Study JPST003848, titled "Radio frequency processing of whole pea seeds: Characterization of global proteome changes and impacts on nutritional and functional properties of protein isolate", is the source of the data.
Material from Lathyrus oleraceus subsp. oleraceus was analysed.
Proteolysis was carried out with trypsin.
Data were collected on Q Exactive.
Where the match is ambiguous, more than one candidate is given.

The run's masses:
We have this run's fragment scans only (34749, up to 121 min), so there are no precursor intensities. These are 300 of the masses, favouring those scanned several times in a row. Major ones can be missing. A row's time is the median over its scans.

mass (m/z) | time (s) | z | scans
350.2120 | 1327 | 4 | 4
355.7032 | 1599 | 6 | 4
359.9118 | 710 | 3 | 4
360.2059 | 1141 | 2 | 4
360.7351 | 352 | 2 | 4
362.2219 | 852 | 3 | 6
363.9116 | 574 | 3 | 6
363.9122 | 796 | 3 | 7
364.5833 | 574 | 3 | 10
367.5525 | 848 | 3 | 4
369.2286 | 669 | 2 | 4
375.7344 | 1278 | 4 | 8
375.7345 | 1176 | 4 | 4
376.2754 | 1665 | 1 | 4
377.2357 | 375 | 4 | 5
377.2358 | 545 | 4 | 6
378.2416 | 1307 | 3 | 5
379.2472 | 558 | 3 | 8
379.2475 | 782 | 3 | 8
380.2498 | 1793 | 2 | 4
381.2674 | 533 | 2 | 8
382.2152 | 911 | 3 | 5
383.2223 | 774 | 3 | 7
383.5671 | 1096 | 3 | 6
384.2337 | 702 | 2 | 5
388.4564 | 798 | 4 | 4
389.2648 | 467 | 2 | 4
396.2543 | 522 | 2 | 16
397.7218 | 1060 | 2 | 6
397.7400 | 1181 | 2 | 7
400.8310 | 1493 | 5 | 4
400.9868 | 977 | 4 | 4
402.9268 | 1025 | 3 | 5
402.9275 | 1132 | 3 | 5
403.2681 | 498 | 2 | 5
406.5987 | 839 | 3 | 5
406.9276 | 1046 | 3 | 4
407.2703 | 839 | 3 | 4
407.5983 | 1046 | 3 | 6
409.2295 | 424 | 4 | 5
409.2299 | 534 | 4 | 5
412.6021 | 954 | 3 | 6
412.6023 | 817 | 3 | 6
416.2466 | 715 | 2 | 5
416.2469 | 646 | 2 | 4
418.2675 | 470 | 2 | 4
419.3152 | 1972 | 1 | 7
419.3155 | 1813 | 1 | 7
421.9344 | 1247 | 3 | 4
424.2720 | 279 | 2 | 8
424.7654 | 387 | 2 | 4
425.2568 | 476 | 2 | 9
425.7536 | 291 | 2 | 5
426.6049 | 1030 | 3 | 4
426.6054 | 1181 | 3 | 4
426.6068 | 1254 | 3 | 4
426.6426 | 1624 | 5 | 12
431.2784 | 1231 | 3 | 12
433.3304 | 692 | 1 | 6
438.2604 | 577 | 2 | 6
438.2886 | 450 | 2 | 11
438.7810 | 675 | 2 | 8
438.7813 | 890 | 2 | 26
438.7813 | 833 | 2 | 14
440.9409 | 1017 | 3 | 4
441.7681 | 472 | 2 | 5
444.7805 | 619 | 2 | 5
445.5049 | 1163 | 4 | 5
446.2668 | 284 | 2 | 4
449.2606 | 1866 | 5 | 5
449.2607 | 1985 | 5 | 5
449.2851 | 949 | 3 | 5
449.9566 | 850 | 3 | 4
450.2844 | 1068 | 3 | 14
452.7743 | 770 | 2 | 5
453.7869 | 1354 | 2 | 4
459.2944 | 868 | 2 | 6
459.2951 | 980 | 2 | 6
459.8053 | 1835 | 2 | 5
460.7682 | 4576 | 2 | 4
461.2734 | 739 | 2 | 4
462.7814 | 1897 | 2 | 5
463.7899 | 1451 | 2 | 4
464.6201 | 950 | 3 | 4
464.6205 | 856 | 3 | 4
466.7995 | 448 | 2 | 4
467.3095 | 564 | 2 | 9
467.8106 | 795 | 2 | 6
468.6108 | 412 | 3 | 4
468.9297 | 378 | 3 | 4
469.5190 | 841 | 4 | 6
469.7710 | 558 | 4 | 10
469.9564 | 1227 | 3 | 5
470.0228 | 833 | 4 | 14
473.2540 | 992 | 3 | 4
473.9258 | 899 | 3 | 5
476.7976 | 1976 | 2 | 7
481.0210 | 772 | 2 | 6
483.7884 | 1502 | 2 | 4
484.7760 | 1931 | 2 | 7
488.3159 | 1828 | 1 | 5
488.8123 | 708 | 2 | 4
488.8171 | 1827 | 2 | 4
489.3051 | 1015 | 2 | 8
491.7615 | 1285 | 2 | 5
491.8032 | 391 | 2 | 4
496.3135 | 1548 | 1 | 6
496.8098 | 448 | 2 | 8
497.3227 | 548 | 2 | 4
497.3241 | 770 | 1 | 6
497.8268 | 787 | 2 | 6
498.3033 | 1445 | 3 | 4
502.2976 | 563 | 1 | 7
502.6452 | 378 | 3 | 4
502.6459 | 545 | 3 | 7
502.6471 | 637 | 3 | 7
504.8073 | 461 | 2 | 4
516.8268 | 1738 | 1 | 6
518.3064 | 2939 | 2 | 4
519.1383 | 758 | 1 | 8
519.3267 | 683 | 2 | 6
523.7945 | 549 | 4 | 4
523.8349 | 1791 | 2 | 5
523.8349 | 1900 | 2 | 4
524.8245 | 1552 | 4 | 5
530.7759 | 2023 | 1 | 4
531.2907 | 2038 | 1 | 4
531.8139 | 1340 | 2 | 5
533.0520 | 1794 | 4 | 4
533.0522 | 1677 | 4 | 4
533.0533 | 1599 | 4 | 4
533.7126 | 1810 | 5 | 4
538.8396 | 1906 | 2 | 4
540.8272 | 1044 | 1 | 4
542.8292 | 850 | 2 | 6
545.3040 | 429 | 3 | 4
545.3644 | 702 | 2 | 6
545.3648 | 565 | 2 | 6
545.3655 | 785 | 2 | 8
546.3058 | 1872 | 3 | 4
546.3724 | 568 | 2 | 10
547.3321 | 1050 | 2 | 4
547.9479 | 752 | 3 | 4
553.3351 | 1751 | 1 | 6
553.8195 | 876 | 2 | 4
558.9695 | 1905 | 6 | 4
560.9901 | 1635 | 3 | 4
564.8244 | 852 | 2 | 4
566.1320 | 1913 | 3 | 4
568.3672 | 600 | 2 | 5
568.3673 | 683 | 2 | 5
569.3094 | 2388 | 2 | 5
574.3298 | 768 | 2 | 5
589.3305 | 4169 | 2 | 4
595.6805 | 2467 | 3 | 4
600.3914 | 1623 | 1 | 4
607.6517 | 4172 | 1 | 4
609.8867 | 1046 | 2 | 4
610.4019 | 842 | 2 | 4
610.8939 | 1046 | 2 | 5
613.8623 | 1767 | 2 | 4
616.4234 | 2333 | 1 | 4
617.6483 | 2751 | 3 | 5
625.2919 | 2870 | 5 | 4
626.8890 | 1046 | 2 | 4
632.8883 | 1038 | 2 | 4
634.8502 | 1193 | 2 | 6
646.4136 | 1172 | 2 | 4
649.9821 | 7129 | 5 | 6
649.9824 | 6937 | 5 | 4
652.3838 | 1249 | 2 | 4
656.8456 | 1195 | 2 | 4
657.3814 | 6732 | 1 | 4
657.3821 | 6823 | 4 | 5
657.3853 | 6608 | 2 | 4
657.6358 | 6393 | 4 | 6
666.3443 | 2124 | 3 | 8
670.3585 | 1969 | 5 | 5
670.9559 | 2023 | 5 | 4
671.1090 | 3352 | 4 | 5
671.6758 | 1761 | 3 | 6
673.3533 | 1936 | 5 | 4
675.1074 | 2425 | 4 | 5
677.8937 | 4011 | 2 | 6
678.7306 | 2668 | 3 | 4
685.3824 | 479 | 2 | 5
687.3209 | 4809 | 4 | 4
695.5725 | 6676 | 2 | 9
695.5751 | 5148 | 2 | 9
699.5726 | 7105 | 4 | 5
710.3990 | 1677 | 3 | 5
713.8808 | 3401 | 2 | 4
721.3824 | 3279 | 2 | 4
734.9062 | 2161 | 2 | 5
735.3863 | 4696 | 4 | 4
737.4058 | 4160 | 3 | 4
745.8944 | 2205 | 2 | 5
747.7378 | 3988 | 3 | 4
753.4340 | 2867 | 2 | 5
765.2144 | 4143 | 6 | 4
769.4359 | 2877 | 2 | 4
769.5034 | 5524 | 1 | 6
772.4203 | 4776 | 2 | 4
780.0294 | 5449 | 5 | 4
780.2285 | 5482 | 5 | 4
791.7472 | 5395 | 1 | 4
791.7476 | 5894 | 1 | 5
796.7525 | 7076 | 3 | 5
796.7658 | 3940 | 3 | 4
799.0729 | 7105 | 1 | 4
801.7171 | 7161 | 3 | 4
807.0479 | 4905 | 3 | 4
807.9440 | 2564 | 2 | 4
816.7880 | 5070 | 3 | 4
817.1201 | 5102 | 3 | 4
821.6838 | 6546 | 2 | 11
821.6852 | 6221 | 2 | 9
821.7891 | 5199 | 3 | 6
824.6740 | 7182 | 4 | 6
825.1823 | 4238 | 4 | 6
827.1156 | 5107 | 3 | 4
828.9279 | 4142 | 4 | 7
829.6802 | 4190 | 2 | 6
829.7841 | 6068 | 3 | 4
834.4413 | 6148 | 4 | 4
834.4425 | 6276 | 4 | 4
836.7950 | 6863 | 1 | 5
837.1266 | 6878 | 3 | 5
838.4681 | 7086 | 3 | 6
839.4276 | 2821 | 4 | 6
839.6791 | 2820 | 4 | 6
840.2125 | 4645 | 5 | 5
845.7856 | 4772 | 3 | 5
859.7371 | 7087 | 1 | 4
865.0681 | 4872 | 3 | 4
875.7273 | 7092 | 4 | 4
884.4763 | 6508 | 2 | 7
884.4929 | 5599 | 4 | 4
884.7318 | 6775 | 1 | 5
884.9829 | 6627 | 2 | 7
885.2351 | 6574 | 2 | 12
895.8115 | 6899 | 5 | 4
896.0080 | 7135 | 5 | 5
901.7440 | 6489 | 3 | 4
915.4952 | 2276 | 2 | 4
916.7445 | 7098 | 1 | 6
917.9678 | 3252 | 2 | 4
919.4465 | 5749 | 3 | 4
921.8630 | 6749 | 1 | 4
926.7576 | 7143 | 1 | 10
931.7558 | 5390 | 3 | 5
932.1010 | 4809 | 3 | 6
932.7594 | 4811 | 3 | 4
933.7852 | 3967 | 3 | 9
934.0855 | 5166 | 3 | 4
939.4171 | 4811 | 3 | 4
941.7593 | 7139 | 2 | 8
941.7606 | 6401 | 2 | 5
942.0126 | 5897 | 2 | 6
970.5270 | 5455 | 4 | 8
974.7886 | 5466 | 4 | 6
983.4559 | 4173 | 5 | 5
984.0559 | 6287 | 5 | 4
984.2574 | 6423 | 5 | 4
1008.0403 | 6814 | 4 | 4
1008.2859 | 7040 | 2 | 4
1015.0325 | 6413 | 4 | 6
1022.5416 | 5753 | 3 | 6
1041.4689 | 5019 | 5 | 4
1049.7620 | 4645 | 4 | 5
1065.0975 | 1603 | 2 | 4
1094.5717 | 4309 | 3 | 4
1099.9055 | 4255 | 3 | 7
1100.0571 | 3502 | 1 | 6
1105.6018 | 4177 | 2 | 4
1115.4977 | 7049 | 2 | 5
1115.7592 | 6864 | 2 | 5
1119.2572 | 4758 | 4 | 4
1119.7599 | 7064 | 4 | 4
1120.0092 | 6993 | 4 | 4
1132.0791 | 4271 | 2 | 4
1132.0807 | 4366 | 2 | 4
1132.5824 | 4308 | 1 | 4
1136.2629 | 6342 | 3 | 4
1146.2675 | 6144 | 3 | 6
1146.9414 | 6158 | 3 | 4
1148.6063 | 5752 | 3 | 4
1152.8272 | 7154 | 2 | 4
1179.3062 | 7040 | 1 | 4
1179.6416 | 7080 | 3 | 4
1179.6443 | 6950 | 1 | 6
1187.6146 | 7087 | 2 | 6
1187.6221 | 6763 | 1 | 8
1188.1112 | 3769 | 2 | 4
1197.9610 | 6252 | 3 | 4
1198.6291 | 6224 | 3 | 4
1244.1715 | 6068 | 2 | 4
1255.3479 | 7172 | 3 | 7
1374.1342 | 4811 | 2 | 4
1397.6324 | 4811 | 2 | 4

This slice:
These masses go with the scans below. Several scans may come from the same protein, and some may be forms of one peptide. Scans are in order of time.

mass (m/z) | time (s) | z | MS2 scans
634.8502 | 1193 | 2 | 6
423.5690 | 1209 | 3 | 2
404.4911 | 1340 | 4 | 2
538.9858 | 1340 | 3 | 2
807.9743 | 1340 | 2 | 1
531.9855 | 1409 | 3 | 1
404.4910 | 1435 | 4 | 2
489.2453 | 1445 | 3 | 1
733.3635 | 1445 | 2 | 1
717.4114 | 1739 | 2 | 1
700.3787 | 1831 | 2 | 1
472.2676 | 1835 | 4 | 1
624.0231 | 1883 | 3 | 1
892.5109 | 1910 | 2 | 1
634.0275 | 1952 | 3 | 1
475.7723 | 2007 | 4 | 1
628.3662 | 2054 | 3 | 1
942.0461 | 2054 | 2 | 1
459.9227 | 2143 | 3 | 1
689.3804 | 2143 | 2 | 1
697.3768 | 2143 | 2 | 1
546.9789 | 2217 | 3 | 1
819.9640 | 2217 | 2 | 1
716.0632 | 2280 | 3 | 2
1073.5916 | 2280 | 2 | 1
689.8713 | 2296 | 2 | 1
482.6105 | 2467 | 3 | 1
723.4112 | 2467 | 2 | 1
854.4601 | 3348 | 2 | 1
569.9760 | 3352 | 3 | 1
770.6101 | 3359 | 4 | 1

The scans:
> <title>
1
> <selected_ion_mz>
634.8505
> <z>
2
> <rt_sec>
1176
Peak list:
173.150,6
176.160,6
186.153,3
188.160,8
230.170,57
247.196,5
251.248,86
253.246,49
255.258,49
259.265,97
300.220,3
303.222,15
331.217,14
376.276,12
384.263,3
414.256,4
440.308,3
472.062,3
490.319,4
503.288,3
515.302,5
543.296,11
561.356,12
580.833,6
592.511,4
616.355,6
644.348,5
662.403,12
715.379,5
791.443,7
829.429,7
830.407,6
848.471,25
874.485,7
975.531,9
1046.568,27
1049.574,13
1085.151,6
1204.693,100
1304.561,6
Ranked matches:
1. [TMT6plex]-TM[Oxidation]ETANK[TMT6plex], 0.90
Source protein: Uncharacterized protein (KIW84_040763, A0A9D5AKI1)
Ions assigned:
ion	m/z
tag ion	230.170
a1	303.222
b1	331.217
y1	376.276
y4	662.403
y3	561.356
b3-CH4SO	543.296
b6-CH4SO	829.429
y6-CH4SO	874.485
y5	791.443
b4-CH4SO	644.348
b5-CH4SO	715.379
b2-CH4SO	414.256
y2	490.319

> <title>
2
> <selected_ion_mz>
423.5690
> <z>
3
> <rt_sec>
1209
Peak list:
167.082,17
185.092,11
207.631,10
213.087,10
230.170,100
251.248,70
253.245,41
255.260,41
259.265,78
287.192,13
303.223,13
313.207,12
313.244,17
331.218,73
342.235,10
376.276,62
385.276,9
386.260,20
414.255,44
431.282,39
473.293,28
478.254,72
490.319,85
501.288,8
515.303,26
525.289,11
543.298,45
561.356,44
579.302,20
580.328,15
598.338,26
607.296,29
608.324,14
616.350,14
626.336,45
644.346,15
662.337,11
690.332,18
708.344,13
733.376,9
Same neutral mass as scan 1, at another charge. Shared peaks include that scan's b1, y1, y2 and y3.
Ranked matches:
1. [TMT6plex]-TM[Oxidation]ETANK[TMT6plex], 0.99
Source protein: Uncharacterized protein (KIW84_040763, A0A9D5AKI1)
Ions assigned:
ion	m/z
tag ion	230.170
y2	490.319
b1	331.218
b2	478.254
y1	376.276
b3-CH4SO	543.298
b2-CH4SO	414.255
y3	561.356
b3	607.296
y2-NH3	473.293
a3	579.302
b4-H2O	690.332
b4-CH4SO	644.346
a1	303.223
b4	708.344

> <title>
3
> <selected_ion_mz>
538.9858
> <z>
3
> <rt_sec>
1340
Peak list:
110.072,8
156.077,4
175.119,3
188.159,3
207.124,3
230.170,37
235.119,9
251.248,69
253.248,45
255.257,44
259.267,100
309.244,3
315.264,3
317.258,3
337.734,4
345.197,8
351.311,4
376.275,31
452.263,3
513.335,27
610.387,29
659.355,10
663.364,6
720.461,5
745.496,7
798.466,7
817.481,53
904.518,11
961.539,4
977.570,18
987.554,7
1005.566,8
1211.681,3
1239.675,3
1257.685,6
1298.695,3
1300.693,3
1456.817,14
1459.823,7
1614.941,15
Ranked matches:
1. [TMT6plex]-DK[TMT6plex]DSTPHK[TMT6plex], 0.99
Source protein: Uncharacterized protein (KIW84_040763, A0A9D5AKI1)
Ions assigned:
ion	m/z
b3	817.481
tag ion	230.170
y1	376.275
y3	610.387
y2	513.335
a5	977.570
precursor	1614.941
b4	904.518
b5	1005.566
immonium H	110.072
b1	345.197
b5-H2O	987.554
y5	798.466
a7	1211.681
b7	1239.675

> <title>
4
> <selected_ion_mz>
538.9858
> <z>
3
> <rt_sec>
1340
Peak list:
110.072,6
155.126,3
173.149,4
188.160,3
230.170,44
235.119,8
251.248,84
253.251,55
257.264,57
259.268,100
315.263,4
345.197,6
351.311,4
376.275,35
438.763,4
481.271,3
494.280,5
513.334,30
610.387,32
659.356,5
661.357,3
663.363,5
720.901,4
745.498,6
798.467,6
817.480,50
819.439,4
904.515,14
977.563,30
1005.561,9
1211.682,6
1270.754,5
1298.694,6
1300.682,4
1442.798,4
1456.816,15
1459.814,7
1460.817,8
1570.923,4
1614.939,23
Same precursor as scan 3 and at about the same time. Recurring here: that scan's b1, b3, b4, b5, y1, y2, y3 and y5.
Ranked matches:
1. [TMT6plex]-DK[TMT6plex]DSTPHK[TMT6plex], 0.99
Source protein: Uncharacterized protein (KIW84_040763, A0A9D5AKI1)
Ions assigned:
ion	m/z
b3	817.480
tag ion	230.170
y1	376.275
y3	610.387
a5	977.563
y2	513.334
precursor	1614.939
b4	904.515
b5	1005.561
immonium H	110.072
b1	345.197
y5	798.467
b5-H2O++	494.280
y7	1270.754

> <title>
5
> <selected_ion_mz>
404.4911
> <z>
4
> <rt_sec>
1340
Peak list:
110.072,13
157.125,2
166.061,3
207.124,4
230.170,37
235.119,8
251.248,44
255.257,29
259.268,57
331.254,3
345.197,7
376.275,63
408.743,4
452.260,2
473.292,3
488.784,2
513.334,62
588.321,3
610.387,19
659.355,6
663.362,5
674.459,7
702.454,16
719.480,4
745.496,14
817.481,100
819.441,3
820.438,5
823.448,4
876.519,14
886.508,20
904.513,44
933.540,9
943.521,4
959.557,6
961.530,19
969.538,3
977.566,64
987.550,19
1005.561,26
The same neutral mass as scan 3, at another charge and at about the same time. Shared peaks include that scan's b1, b3, b4, b5, y1, y2 and y3.
Ranked matches:
1. [TMT6plex]-DK[TMT6plex]DSTPHK[TMT6plex], 0.99
Source protein: Uncharacterized protein (KIW84_040763, A0A9D5AKI1)
Ions assigned:
ion	m/z
b3	817.481
a5	977.566
y1	376.275
y2	513.334
b4	904.513
tag ion	230.170
b5	1005.561
b4-H2O	886.508
y3	610.387
b5-H2O	987.550
b2	702.454
a4	876.519
immonium H	110.072
int PH	235.119
b1	345.197
a2	674.459
int PH-CO	207.124
int K[TMT6plex]D	473.292

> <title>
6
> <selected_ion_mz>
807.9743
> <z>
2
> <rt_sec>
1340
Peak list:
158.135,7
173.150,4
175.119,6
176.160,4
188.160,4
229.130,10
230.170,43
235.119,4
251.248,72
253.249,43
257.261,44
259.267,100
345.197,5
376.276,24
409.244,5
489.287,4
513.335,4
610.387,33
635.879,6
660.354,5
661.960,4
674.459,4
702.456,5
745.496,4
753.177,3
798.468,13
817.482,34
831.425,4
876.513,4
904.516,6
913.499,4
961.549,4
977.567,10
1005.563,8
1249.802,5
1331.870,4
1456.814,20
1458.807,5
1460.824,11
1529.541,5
Same neutral mass as scan 5, at another charge and at about the same time. The peaks in common include scan 5's b1, b2, b3, b4, b5, y1, y2 and y3.
Ranked matches:
1. [TMT6plex]-DK[TMT6plex]DSTPHK[TMT6plex], 0.99
Source protein: Uncharacterized protein (KIW84_040763, A0A9D5AKI1)
Ions assigned:
ion	m/z
tag ion	230.170
b3	817.482
y3	610.387
y1	376.276
y5	798.468
a5	977.567
b5	1005.563
b4	904.516
y7++	635.879
b1	345.197
b2	702.456
y2	513.335
y6	913.499
a2	674.459

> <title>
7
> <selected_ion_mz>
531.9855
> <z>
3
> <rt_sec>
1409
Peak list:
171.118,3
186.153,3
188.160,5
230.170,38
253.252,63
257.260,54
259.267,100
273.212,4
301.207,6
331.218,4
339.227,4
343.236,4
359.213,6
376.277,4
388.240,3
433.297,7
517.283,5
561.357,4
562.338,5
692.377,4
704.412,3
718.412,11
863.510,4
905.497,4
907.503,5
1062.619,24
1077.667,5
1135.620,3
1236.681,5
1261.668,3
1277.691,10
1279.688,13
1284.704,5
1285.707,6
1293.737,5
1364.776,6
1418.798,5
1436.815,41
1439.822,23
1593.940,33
Ranked matches:
1. [TMT6plex]-ASETGK[TMT6plex]EGK[TMT6plex], 0.90
Source protein: Uncharacterized protein (KIW84_040763, A0A9D5AKI1)
Ions assigned:
ion	m/z
tag ion	230.170
precursor	1593.940
y2	433.297
b1	301.207
y8	1293.737
y3	562.338
b3	517.283
y6	1077.667
a1	273.212
y1	376.277
b2	388.240

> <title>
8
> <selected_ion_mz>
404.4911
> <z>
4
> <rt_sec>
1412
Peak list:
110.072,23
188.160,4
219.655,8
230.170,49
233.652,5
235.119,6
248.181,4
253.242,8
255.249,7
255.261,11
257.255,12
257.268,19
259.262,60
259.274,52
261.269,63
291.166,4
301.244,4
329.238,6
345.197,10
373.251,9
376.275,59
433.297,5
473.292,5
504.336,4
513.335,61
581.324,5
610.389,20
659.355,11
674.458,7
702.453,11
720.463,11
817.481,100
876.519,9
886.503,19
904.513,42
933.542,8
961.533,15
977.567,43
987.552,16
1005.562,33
The same precursor as scan 5. Recurring here: scan 5's b1, b2, b3, b4, b5, y1, y2 and y3.
Ranked matches:
1. [TMT6plex]-DK[TMT6plex]DSTPHK[TMT6plex], 0.99
Source protein: Uncharacterized protein (KIW84_040763, A0A9D5AKI1)
Ions assigned:
ion	m/z
b3	817.481
y2	513.335
y1	376.275
tag ion	230.170
a5	977.567
b4	904.513
b5	1005.562
immonium H	110.072
y3	610.389
b4-H2O	886.503
b5-H2O	987.552
b2	702.453
b1	345.197
a4	876.519
a2	674.458
int PH	235.119
int K[TMT6plex]D	473.292

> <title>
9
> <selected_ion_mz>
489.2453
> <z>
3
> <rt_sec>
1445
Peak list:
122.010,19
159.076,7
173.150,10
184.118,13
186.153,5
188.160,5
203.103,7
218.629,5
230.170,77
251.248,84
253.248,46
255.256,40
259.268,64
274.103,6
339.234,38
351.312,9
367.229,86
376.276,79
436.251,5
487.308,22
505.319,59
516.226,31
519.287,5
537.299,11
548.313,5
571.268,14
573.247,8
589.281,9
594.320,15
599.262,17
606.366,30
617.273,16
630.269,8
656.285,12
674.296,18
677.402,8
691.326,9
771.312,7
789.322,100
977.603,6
Ranked matches:
1. [+229.1629]-HC[+45.9877]TGDATEK[+229.1629], 0.90
Source protein: Uncharacterized protein (KIW84_040763, A0A9D5AKI1)
Ions assigned:
ion	m/z
b5	789.322
b1	367.229
y1	376.276
tag ion	230.170
y2	505.319
a1	339.234
b2	516.226
y3	606.366
y2-H2O	487.308
b4	674.296
b3-H2O	599.262
b3	617.273
b1++	184.118
b4-H2O	656.285
a3	589.281
y4	677.402
int TG	159.076
b5-H2O	771.312
int TGD	274.103

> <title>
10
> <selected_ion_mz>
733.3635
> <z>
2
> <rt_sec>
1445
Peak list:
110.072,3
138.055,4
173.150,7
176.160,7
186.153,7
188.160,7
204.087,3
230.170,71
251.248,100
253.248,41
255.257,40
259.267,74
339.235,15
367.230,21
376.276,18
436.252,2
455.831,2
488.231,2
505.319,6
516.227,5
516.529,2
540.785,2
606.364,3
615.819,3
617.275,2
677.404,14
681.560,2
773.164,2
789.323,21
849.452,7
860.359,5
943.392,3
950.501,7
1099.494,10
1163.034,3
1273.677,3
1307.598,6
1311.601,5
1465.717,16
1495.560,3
Same neutral mass as scan 9, in a different charge state and at about the same time. The peaks in common include scan 9's b1, b2, b3, b5, y1, y2, y3 and y4.
Ranked matches:
1. [+229.1629]-HC[+45.9877]TGDATEK[+229.1629], 0.90
Source protein: Uncharacterized protein (KIW84_040763, A0A9D5AKI1)
Ions assigned:
ion	m/z
tag ion	230.170
b5	789.323
b1	367.230
y1	376.276
precursor	1465.717
a1	339.235
y4	677.404
y8	1099.494
y6	849.452
y7	950.501
y2	505.319
b2	516.227
b6	860.359
y3	606.364
b7-H2O	943.392
immonium H	110.072
b3	617.275
a2	488.231

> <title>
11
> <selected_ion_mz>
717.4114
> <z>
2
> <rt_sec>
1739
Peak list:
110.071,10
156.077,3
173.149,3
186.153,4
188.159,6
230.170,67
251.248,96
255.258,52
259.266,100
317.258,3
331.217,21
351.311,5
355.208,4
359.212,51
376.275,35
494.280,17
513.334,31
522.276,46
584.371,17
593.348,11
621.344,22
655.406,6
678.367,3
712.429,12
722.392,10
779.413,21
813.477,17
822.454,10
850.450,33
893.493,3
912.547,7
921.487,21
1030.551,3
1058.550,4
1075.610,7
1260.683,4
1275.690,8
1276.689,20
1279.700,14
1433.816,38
Ranked matches:
1. [TMT6plex]-EYVTGAAHK[TMT6plex], 0.99
Source protein: Uncharacterized protein (KIW84_040763, A0A9D5AKI1)
Ions assigned:
ion	m/z
tag ion	230.170
b1	359.212
b2	522.276
precursor	1433.816
y1	376.275
b6	850.450
y2	513.334
b3	621.344
b7	921.487
a1	331.217
b5	779.413
y3	584.371
y6	813.477
a2	494.280
y5	712.429
a3	593.348
b4	722.392
a6	822.454
immonium H	110.071
y8	1075.610
y7	912.547
y4	655.406
b8	1058.550
a8	1030.551
a7	893.493

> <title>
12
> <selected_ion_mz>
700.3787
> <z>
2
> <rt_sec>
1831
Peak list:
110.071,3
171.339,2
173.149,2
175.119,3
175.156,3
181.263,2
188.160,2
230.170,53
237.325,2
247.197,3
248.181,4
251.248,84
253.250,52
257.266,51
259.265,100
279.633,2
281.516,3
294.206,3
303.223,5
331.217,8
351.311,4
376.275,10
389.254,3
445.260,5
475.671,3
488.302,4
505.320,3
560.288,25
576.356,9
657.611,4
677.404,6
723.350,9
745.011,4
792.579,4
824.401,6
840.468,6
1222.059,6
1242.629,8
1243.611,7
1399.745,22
Ranked matches:
1. [TMT6plex]-TNDYTAEK[TMT6plex], 0.99
Source protein: Uncharacterized protein (KIW84_040763, A0A9D5AKI1)
Ions assigned:
ion	m/z
tag ion	230.170
b3	560.288
precursor	1399.745
y1	376.275
b4	723.350
y3	576.356
b1	331.217
b5	824.401
y5	840.468
y4	677.404
a1	303.223
b2	445.260
y2	505.320

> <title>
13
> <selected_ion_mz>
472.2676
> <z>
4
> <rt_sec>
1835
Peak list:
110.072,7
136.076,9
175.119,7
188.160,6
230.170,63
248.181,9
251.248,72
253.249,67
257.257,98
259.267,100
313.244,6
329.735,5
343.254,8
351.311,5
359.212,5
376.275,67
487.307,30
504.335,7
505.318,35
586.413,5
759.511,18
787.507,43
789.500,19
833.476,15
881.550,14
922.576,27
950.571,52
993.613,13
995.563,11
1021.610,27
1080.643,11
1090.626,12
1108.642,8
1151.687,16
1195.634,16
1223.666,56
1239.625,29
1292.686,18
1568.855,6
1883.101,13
Ranked matches:
1. [TMT6plex]-AK[TMT6plex]EYASDSAEK[TMT6plex], 0.99
Source protein: Uncharacterized protein (KIW84_040763, A0A9D5AKI1)
Ions assigned:
ion	m/z
y1	376.275
tag ion	230.170
b7	1223.666
b4	950.571
b3	787.507
y2	505.318
y2-H2O	487.307
b5	1021.610
a4	922.576
a3	759.511
b8-H2O	1292.686
a5	993.613
b6-H2O	1090.626
a6	1080.643
immonium Y	136.076
b6	1108.642
b2++	329.735

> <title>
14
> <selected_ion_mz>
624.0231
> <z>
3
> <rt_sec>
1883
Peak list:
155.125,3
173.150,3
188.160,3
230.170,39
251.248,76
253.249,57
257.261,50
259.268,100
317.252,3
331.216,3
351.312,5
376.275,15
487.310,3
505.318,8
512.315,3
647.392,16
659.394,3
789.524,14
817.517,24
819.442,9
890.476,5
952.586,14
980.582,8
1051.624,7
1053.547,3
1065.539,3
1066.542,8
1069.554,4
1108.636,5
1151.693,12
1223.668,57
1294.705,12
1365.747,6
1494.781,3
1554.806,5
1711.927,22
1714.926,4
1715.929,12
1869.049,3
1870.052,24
Ranked matches:
1. [TMT6plex]-TK[TMT6plex]EYAGDAAEK[TMT6plex], 0.99
Source protein: Uncharacterized protein (KIW84_040763, A0A9D5AKI1)
Ions assigned:
ion	m/z
b7	1223.668
tag ion	230.170
b3	817.517
precursor	1870.052
y4	647.392
y1	376.275
a4	952.586
a3	789.524
b8	1294.705
y6	819.442
b4	980.582
y2	505.318
b5	1051.624
b9	1365.747
y7	890.476
b6	1108.636
b1	331.216
y2-H2O	487.310
b10	1494.781
y8	1053.547

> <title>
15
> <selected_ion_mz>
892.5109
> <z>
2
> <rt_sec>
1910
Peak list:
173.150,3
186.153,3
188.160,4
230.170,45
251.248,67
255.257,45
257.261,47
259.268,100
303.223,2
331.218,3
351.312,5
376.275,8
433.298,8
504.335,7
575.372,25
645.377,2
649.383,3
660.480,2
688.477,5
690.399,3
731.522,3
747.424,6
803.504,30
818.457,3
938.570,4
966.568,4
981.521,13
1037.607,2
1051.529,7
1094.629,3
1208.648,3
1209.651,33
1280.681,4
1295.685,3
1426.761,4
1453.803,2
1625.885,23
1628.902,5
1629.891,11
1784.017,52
Ranked matches:
1. [TMT6plex]-TK[TMT6plex]DYAGDAAGK[TMT6plex], 0.99
Source protein: Uncharacterized protein (KIW84_040763, A0A9D5AKI1)
Ions assigned:
ion	m/z
precursor	1784.017
tag ion	230.170
b7	1209.651
b3	803.504
y4	575.372
y8	981.521
y2	433.298
y1	376.275
y3	504.335
y6	747.424
b2	688.477
a4	938.570
b8	1280.681
b4	966.568
y7	818.457
b1	331.218
y5	690.399
b6	1094.629
a1	303.223
y10	1453.803
b5	1037.607
a2	660.480

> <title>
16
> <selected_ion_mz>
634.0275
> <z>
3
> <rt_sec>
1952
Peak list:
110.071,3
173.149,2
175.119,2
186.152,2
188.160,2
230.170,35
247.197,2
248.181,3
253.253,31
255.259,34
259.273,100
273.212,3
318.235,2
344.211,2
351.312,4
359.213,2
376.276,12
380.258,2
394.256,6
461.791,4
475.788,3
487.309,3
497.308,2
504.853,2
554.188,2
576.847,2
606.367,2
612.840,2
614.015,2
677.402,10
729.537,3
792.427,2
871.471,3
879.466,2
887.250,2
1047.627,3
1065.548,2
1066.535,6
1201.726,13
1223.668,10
Ranked matches:
1. [TMT6plex]-AK[TMT6plex]EYASDATEK[TMT6plex], 0.99
Source protein: Uncharacterized protein (KIW84_040763, A0A9D5AKI1)
Ions assigned:
ion	m/z
tag ion	230.170
y1	376.276
b7	1223.668
y4	677.402
b3++	394.256
b4++	475.788
a1	273.212
y2-H2O	487.309
y5	792.427
y6	879.466
y3	606.367

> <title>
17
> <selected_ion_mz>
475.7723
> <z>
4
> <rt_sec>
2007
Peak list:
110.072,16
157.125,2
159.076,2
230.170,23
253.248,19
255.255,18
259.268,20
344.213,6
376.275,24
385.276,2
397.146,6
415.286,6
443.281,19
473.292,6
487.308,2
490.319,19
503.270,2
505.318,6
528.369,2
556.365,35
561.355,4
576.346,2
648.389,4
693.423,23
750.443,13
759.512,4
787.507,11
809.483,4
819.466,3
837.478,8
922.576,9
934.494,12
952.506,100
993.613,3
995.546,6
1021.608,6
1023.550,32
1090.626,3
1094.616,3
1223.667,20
Ranked matches:
1. [TMT6plex]-AK[TMT6plex]EYASDATEK[TMT6plex], 0.90
Source protein: Uncharacterized protein (KIW84_040763, A0A9D5AKI1)
Ions assigned:
ion	m/z
y1	376.275
tag ion	230.170
b7	1223.667
b3	787.507
y2	505.318
b5	1021.608
a3	759.512
a5	993.613
b6-H2O	1090.626
y2-H2O	487.308
Probably mixed in: [TMT6plex]-NVIHGSDAVESANK[TMT6plex] (4+, m/z 475.51): b2 443.281, y2 490.319, b3 556.365, y3 561.355, y4 648.389, b4 693.423, b5 750.443, b6 837.478, b7 952.506

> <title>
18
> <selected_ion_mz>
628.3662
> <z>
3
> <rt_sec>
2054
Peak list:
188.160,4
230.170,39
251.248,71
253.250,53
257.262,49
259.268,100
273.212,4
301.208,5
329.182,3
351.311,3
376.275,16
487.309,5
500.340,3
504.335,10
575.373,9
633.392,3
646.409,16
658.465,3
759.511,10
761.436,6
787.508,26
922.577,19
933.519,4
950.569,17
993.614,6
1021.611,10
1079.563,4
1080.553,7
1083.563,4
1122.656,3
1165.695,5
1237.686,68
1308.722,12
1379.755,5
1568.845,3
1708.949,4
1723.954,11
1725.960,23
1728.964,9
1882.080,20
Ranked matches:
1. [TMT6plex]-AK[TMT6plex]EYATDAAQK[TMT6plex], 0.99
Source protein: Uncharacterized protein (KIW84_040763, A0A9D5AKI1)
Ions assigned:
ion	m/z
b7	1237.686
tag ion	230.170
b3	787.508
a4	922.577
b4	950.569
y1	376.275
y4	646.409
b8	1308.722
y2	504.335
a3	759.511
b5	1021.611
y3	575.373
y5	761.436
a5	993.614
b9	1379.755
y2-NH3	487.309
b1	301.208
y7	933.519
y8-NH3	1079.563
a1	273.212
b6	1122.656
b2	658.465

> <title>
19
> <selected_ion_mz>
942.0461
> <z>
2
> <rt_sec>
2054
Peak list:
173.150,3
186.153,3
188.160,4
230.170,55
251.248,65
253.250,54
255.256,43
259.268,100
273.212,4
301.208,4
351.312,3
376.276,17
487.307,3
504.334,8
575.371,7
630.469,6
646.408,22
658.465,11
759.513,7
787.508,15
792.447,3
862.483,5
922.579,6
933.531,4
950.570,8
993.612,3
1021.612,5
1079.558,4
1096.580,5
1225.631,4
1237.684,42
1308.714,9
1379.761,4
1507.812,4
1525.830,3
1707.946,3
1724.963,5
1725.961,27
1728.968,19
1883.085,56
The same neutral mass as scan 18, at another charge and at about the same time. The peaks in common include that scan's b5, b7, b8, b9, y1, y2, y3 and y4.
Ranked matches:
1. [TMT6plex]-AK[TMT6plex]EYATDAAQK[TMT6plex], 0.99
Source protein: Uncharacterized protein (KIW84_040763, A0A9D5AKI1)
Ions assigned:
ion	m/z
precursor	1883.085
tag ion	230.170
b7	1237.684
y4	646.408
y1	376.276
b3	787.508
b2	658.465
b8	1308.714
y2	504.334
b4	950.570
a3	759.513
y3	575.371
a4	922.579
a2	630.469
b5	1021.612
y8	1096.580
y6	862.483
b1	301.208
b9	1379.761
y9	1225.631
a1	273.212
y8-NH3	1079.558
b10	1507.812
y2-NH3	487.307
a5	993.612

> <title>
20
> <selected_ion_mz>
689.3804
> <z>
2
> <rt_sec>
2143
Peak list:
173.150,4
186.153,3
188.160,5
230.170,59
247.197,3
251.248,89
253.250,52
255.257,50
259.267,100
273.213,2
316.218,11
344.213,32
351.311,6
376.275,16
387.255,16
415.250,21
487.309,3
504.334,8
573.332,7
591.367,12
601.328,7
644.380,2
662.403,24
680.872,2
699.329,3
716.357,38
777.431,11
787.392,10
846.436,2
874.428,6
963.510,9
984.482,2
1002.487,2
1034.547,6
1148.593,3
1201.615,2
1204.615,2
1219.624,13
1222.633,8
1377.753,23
Ranked matches:
1. [TMT6plex]-NAWDASQK[TMT6plex], 0.99
Source protein: Uncharacterized protein (KIW84_040763, A0A9D5AKI1)
Ions assigned:
ion	m/z
tag ion	230.170
b4	716.357
b1	344.213
y4	662.403
precursor	1377.753
b2	415.250
a2	387.255
y1	376.275
y3	591.367
a1	316.218
y5	777.431
b5	787.392
y6	963.510
y2	504.334
b3	601.328
a3	573.332
b6	874.428
y7	1034.547
b4-NH3	699.329
y2-NH3	487.309
b7	1002.487
a6	846.436
b7-H2O	984.482
precursor-NH3++	680.872

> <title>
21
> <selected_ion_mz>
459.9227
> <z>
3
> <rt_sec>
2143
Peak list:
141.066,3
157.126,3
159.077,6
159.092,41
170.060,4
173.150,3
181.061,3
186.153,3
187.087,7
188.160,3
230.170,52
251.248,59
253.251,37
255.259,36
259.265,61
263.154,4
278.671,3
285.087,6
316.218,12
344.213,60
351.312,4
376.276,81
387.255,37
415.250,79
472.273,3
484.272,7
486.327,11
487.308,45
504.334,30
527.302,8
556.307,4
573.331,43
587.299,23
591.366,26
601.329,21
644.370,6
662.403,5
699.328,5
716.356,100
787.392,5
Same neutral mass as scan 20, at another charge and at about the same time. Shared peaks include that scan's b2, b3, b4, b5, y1, y2, y3 and y4.
Ranked matches:
1. [TMT6plex]-NAWDASQK[TMT6plex], 0.99
Source protein: Uncharacterized protein (KIW84_040763, A0A9D5AKI1)
Ions assigned:
ion	m/z
b4	716.356
y1	376.276
b2	415.250
b1	344.213
tag ion	230.170
y2-NH3	487.308
a3	573.331
immonium W	159.092
a2	387.255
y2	504.334
y3	591.366
b3	601.329
a1	316.218
y2-H2O	486.327
int AS	159.077
b4-NH3	699.328
y4	662.403
b5	787.392
int AS-H2O	141.066

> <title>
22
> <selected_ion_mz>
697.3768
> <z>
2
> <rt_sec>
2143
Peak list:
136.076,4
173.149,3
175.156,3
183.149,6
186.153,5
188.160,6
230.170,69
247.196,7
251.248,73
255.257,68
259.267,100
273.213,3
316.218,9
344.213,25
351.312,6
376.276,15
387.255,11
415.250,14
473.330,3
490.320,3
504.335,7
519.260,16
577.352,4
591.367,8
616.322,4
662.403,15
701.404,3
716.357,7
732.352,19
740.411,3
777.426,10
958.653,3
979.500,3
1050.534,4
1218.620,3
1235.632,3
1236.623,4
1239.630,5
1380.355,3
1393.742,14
Compared with scan 21, this peptide measures about 15.99 Da heavier. The peaks in common include scan 21's b1, b2, y1, y2, y3 and y4. Shifted by that mass: scan 21's b4 to 732.352.
Ranked matches:
1. [TMT6plex]-NAW[Oxidation]DASQK[TMT6plex], 0.90
Source protein: Uncharacterized protein (KIW84_040763, A0A9D5AKI1)
Ions assigned:
ion	m/z
tag ion	230.170
b1	344.213
b4	732.352
y1	376.276
y4	662.403
precursor	1393.742
b2	415.250
a2	387.255
y5	777.426
a1	316.218
y3	591.367
y2	504.335
y7	1050.534
y6	979.500

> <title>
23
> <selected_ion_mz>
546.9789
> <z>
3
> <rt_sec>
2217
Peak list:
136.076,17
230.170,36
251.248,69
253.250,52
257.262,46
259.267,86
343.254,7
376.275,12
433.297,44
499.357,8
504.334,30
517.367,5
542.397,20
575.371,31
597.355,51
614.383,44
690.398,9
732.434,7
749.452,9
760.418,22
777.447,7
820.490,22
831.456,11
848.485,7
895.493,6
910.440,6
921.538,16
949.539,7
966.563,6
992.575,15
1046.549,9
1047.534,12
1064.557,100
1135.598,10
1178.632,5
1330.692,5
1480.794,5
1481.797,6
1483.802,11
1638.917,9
Ranked matches:
1. [TMT6plex]-IRDYATDAAGK[TMT6plex], 0.99
Source protein: Uncharacterized protein (KIW84_040763, A0A9D5AKI1)
Ions assigned:
ion	m/z
b7	1064.557
b3-NH3	597.355
y2	433.297
b3	614.383
tag ion	230.170
y4	575.371
y3	504.334
b4-NH3	760.418
a5	820.490
immonium Y	136.076
a6	921.538
y1	376.275
b7-NH3	1047.534
b5-NH3	831.456
b8	1135.598
precursor	1638.917
y5	690.398
b7-H2O	1046.549
a4	749.452
b2	499.357
b5	848.485
b1	343.254
b6	949.539
b4	777.447

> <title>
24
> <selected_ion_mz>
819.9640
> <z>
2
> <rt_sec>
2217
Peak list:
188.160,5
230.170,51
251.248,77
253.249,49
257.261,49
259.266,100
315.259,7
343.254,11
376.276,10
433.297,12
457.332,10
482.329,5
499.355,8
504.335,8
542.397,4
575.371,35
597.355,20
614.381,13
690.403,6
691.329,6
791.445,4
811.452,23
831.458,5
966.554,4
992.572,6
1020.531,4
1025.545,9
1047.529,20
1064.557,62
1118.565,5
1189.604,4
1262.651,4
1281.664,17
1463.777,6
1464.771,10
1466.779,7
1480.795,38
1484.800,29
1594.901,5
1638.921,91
Same neutral mass as scan 23, in a different charge state and at about the same time. Recurring here: scan 23's b2, b3, b7, y1, y2, y3, y4 and y5.
Ranked matches:
1. [TMT6plex]-IRDYATDAAGK[TMT6plex], 0.99
Source protein: Uncharacterized protein (KIW84_040763, A0A9D5AKI1)
Ions assigned:
ion	m/z
precursor	1638.921
b7	1064.557
tag ion	230.170
y4	575.371
precursor-NH3++	811.452
b3-NH3	597.355
b7-NH3	1047.529
b3	614.381
y2	433.297
b1	343.254
y1	376.276
y8	1025.545
y3	504.335
b2	499.355
a1	315.259
y5	690.403
b5-NH3	831.458
b8-NH3	1118.565
b2-NH3	482.329
y6	791.445
b9-NH3	1189.604

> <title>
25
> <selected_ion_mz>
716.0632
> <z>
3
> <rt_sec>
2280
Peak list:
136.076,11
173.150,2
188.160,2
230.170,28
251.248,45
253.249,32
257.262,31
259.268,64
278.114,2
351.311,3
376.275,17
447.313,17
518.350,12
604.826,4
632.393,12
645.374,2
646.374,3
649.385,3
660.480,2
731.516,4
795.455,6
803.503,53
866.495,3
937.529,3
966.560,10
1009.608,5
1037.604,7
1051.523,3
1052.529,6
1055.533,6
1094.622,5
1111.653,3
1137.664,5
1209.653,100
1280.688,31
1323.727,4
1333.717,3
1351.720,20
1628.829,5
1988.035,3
Ranked matches:
1. [TMT6plex]-TK[TMT6plex]DYAGDAAYNAAK[TMT6plex], 0.99
Source protein: Uncharacterized protein (KIW84_040763, A0A9D5AKI1)
Ions assigned:
ion	m/z
b7	1209.653
b3	803.503
b8	1280.688
tag ion	230.170
b9	1351.720
y2	447.313
y1	376.275
y4	632.393
y3	518.350
immonium Y	136.076
b4	966.560
b5	1037.604
y5	795.455
a5	1009.608
b6	1094.622
b11	1628.829
a9	1323.727
y6	866.495
y7	937.529
b9-H2O	1333.717
int YN	278.114
a2	660.480

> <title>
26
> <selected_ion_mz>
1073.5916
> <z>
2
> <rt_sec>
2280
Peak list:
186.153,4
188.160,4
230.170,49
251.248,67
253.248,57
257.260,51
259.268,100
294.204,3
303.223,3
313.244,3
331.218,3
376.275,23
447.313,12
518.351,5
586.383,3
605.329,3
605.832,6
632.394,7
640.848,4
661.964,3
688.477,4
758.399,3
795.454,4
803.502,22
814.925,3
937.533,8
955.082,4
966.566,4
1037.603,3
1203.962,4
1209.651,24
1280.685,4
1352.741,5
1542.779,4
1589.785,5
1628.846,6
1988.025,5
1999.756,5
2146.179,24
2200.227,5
Same neutral mass as scan 25, in a different charge state and at about the same time. The peaks in common include that scan's b8, b11, y1, y2, y3, y4, y5 and y7.
Ranked matches:
1. [TMT6plex]-TK[TMT6plex]DYAGDAAYNAAK[TMT6plex], 0.99
Source protein: Uncharacterized protein (KIW84_040763, A0A9D5AKI1)
Ions assigned:
ion	m/z
tag ion	230.170
precursor	2146.179
b7	1209.651
y1	376.275
b3	803.502
y2	447.313
y7	937.533
y4	632.394
b11	1628.846
y3	518.351
b8	1280.685
b8++	640.848
b4	966.566
y5	795.454
b2	688.477
b5	1037.603
b7++	605.329
b1	331.218
b11++	814.925
a1	303.223

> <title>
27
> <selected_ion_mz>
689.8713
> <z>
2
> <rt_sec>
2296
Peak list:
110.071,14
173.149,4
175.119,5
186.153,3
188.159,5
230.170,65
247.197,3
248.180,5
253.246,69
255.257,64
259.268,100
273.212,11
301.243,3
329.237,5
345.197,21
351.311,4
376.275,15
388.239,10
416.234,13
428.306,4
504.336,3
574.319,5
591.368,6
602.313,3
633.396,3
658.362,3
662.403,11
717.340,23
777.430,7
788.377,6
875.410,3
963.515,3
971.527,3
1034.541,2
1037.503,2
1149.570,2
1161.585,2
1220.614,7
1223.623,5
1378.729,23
Relative to scan 21, the neutral mass is about 0.98 Da heavier. The peaks in common include scan 21's y1, y2, y3 and y4. Shifted by that mass: that scan's b1 to 345.197, b2 to 416.234, b3 to 602.313, b4 to 717.340, b5 to 788.377.
Ranked matches:
1. [TMT6plex]-N[Deamidated]AWDASQK[TMT6plex], 0.99
Source protein: Uncharacterized protein (KIW84_040763, A0A9D5AKI1)
Ions assigned:
ion	m/z
tag ion	230.170
precursor	1378.729
b4	717.340
b1	345.197
y1	376.275
b2	416.234
y4	662.403
a2	388.239
y5	777.430
y3	591.368
b5	788.377
a3	574.319
y2	504.336
y6	963.515
b3	602.313
b6	875.410
y7	1034.541

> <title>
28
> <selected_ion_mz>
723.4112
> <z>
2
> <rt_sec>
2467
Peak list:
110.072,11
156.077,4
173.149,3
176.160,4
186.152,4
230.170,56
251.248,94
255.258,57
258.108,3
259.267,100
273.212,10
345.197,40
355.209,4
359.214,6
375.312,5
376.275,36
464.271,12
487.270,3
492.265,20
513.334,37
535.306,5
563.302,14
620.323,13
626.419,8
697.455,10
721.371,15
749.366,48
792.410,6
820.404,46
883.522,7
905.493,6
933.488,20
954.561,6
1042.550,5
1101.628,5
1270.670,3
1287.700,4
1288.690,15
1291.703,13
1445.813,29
Ranked matches:
1. [TMT6plex]-DFAGEALHK[TMT6plex], 0.99
Source protein: Uncharacterized protein (KIW84_040763, A0A9D5AKI1)
Ions assigned:
ion	m/z
tag ion	230.170
b5	749.366
b6	820.404
b1	345.197
y2	513.334
y1	376.275
precursor	1445.813
b2	492.265
b7	933.488
a5	721.371
b3	563.302
b4	620.323
a2	464.271
immonium H	110.072
y4	697.455
y3	626.419
y6	883.522
a7	905.493
a6	792.410
y7	954.561
a3	535.306
y8	1101.628
int AGE	258.108

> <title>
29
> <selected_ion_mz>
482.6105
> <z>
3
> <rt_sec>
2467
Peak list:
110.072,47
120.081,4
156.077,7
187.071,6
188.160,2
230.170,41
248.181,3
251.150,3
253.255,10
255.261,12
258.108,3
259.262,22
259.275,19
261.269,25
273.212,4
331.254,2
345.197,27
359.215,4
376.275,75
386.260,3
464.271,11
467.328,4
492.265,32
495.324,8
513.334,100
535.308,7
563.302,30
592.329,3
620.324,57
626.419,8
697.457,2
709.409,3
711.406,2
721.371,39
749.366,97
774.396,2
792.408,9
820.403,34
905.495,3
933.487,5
Same neutral mass as scan 28, at another charge and at about the same time. The peaks in common include that scan's b4, b5, b6, b7, y1, y2, y3 and y4.
Ranked matches:
1. [TMT6plex]-DFAGEALHK[TMT6plex], 0.99
Source protein: Uncharacterized protein (KIW84_040763, A0A9D5AKI1)
Ions assigned:
ion	m/z
y2	513.334
b5	749.366
y1	376.275
b4	620.324
immonium H	110.072
tag ion	230.170
a5	721.371
b6	820.403
b2	492.265
b3	563.302
b1	345.197
a2	464.271
a6	792.408
y3	626.419
y2-H2O	495.324
a3	535.308
int GE	187.071
b7	933.487
immonium F	120.081
a4	592.329
a7	905.495
int AGE	258.108
int LH	251.150
y4	697.457

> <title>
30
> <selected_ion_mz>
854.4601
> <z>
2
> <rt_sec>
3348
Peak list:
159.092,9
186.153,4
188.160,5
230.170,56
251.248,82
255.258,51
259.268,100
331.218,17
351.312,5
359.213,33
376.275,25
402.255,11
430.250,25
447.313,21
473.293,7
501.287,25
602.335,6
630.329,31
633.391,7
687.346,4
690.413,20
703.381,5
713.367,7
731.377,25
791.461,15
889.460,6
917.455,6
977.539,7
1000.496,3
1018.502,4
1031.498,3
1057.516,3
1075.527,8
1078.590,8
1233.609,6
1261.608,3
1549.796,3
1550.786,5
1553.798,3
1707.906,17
Ranked matches:
1. [TMT6plex]-EAAETWTGWAK[TMT6plex], 0.99
Source protein: Uncharacterized protein (KIW84_040763, A0A9D5AKI1)
Ions assigned:
ion	m/z
tag ion	230.170
b1	359.213
b4	630.329
b5	731.377
y1	376.275
b2	430.250
b3	501.287
y2	447.313
y4	690.413
precursor	1707.906
a1	331.218
y5	791.461
a2	402.255
immonium W	159.092
b8	1075.527
y7	1078.590
y3	633.391
b5-H2O	713.367
a3	473.293
y6	977.539
a4	602.335
b6	917.455
a9	1233.609
a6	889.460
a5	703.381
b7	1018.502
b9	1261.608
b7-H2O	1000.496
b8-H2O	1057.516

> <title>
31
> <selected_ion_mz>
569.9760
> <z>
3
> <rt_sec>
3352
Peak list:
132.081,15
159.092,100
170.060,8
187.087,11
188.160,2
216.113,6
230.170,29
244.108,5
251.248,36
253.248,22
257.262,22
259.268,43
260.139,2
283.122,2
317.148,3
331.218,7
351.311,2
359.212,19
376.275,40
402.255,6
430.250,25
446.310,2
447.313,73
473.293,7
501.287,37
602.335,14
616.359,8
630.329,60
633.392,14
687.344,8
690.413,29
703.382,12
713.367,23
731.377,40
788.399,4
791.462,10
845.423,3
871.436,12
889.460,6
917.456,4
The same neutral mass as scan 30, at another charge and at about the same time. Shared peaks include scan 30's b4, b5, b6, y1, y2, y3, y4 and y5.
Ranked matches:
1. [TMT6plex]-EAAETWTGWAK[TMT6plex], 0.99
Source protein: Uncharacterized protein (KIW84_040763, A0A9D5AKI1)
Ions assigned:
ion	m/z
immonium W	159.092
y2	447.313
b4	630.329
y1	376.275
b5	731.377
b3	501.287
y4	690.413
tag ion	230.170
b2	430.250
b5-H2O	713.367
b1	359.212
a4	602.335
y3	633.392
a5	703.382
y5	791.462
a3	473.293
a1	331.218
int GW-CO	216.113
a6	889.460
a2	402.255
int GW	244.108
b6	917.456

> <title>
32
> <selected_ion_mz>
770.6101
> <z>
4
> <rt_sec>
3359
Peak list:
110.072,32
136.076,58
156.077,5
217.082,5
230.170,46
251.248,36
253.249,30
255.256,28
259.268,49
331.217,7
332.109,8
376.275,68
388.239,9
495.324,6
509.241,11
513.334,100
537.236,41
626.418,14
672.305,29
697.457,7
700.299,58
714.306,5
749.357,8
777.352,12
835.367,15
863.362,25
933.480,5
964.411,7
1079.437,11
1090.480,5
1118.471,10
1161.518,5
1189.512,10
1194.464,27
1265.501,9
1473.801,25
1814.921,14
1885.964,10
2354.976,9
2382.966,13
Relative to scan 29, this peptide measures about 1633.60 Da heavier. Recurring here: scan 29's y1, y2, y3 and y4. Shifted by that mass: that scan's b5 to 2382.966 (b19 here).
Ranked matches:
1. [+229.1629]-TGC[+45.9877]YYTDDAPEDTRDFAGEALHK[+229.1629], 0.90
Source protein: Uncharacterized protein (KIW84_040763, A0A9D5AKI1)
Ions assigned:
ion	m/z
y2	513.334
y1	376.275
immonium Y	136.076
b4	700.299
tag ion	230.170
b3	537.236
immonium H	110.072
a4	672.305
b8	1194.464
y11	1473.801
b5	863.362
a5	835.367
y3	626.418
y14	1814.921
b19	2382.966
a3	509.241
b7	1079.437
b18-H2O++	1118.471
y15	1885.964
a19	2354.976
b2	388.239
b9	1265.501
int TDD	332.109
y4	697.457
b6	964.411
b1	331.217
y2-H2O	495.324
int PEDTRD	714.306
int TD	217.082

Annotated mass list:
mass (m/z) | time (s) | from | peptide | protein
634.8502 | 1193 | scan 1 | [TMT6plex]-TM[Oxidation]ETANK[TMT6plex] | Uncharacterized protein (A0A9D5AKI1)
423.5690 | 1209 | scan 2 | [TMT6plex]-TM[Oxidation]ETANK[TMT6plex] | Uncharacterized protein (A0A9D5AKI1)
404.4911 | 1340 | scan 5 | [TMT6plex]-DK[TMT6plex]DSTPHK[TMT6plex] | Uncharacterized protein (A0A9D5AKI1)
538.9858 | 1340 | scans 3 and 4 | [TMT6plex]-DK[TMT6plex]DSTPHK[TMT6plex] | Uncharacterized protein (A0A9D5AKI1)
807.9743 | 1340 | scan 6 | [TMT6plex]-DK[TMT6plex]DSTPHK[TMT6plex] | Uncharacterized protein (A0A9D5AKI1)
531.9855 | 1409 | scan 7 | [TMT6plex]-ASETGK[TMT6plex]EGK[TMT6plex] | Uncharacterized protein (A0A9D5AKI1)
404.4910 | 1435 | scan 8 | [TMT6plex]-DK[TMT6plex]DSTPHK[TMT6plex] | Uncharacterized protein (A0A9D5AKI1)
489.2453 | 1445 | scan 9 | [+229.1629]-HC[+45.9877]TGDATEK[+229.1629] | Uncharacterized protein (A0A9D5AKI1)
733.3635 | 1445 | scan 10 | [+229.1629]-HC[+45.9877]TGDATEK[+229.1629] | Uncharacterized protein (A0A9D5AKI1)
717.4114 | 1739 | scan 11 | [TMT6plex]-EYVTGAAHK[TMT6plex] | Uncharacterized protein (A0A9D5AKI1)
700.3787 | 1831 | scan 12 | [TMT6plex]-TNDYTAEK[TMT6plex] | Uncharacterized protein (A0A9D5AKI1)
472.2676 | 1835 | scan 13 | [TMT6plex]-AK[TMT6plex]EYASDSAEK[TMT6plex] | Uncharacterized protein (A0A9D5AKI1)
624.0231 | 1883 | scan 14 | [TMT6plex]-TK[TMT6plex]EYAGDAAEK[TMT6plex] | Uncharacterized protein (A0A9D5AKI1)
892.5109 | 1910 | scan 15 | [TMT6plex]-TK[TMT6plex]DYAGDAAGK[TMT6plex] | Uncharacterized protein (A0A9D5AKI1)
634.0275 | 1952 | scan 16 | [TMT6plex]-AK[TMT6plex]EYASDATEK[TMT6plex] | Uncharacterized protein (A0A9D5AKI1)
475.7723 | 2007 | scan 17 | [TMT6plex]-AK[TMT6plex]EYASDATEK[TMT6plex] | Uncharacterized protein (A0A9D5AKI1)
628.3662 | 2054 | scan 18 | [TMT6plex]-AK[TMT6plex]EYATDAAQK[TMT6plex] | Uncharacterized protein (A0A9D5AKI1)
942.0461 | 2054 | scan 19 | [TMT6plex]-AK[TMT6plex]EYATDAAQK[TMT6plex] | Uncharacterized protein (A0A9D5AKI1)
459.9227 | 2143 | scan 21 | [TMT6plex]-NAWDASQK[TMT6plex] | Uncharacterized protein (A0A9D5AKI1)
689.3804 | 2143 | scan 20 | [TMT6plex]-NAWDASQK[TMT6plex] | Uncharacterized protein (A0A9D5AKI1)
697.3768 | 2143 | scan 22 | [TMT6plex]-NAW[Oxidation]DASQK[TMT6plex] | Uncharacterized protein (A0A9D5AKI1)
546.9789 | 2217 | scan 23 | [TMT6plex]-IRDYATDAAGK[TMT6plex] | Uncharacterized protein (A0A9D5AKI1)
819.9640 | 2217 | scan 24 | [TMT6plex]-IRDYATDAAGK[TMT6plex] | Uncharacterized protein (A0A9D5AKI1)
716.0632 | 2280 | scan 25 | [TMT6plex]-TK[TMT6plex]DYAGDAAYNAAK[TMT6plex] | Uncharacterized protein (A0A9D5AKI1)
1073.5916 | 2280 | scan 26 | [TMT6plex]-TK[TMT6plex]DYAGDAAYNAAK[TMT6plex] | Uncharacterized protein (A0A9D5AKI1)
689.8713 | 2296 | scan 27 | [TMT6plex]-N[Deamidated]AWDASQK[TMT6plex] | Uncharacterized protein (A0A9D5AKI1)
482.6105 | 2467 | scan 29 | [TMT6plex]-DFAGEALHK[TMT6plex] | Uncharacterized protein (A0A9D5AKI1)
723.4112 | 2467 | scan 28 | [TMT6plex]-DFAGEALHK[TMT6plex] | Uncharacterized protein (A0A9D5AKI1)
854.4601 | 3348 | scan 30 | [TMT6plex]-EAAETWTGWAK[TMT6plex] | Uncharacterized protein (A0A9D5AKI1)
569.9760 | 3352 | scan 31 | [TMT6plex]-EAAETWTGWAK[TMT6plex] | Uncharacterized protein (A0A9D5AKI1)
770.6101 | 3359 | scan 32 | [+229.1629]-TGC[+45.9877]YYTDDAPEDTRDFAGEALHK[+229.1629] | Uncharacterized protein (A0A9D5AKI1)

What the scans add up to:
- Scans 1, 2, 3, 4, 5, 6, 7, 8, 9, 10, 11, 12, 13, 14, 15, 16, 17, 18, 19, 20, 21, 22, 23, 24, 25, 26, 27, 28, 29, 30, 31 and 32: 17 peptides of Uncharacterized protein (KIW84_040763, A0A9D5AKI1). These scans cover residues 46-72, 83-90, 134-152, 155-197, 204-212, 231-252, 260-273, 275-285 and 293-311 of its 460 residues.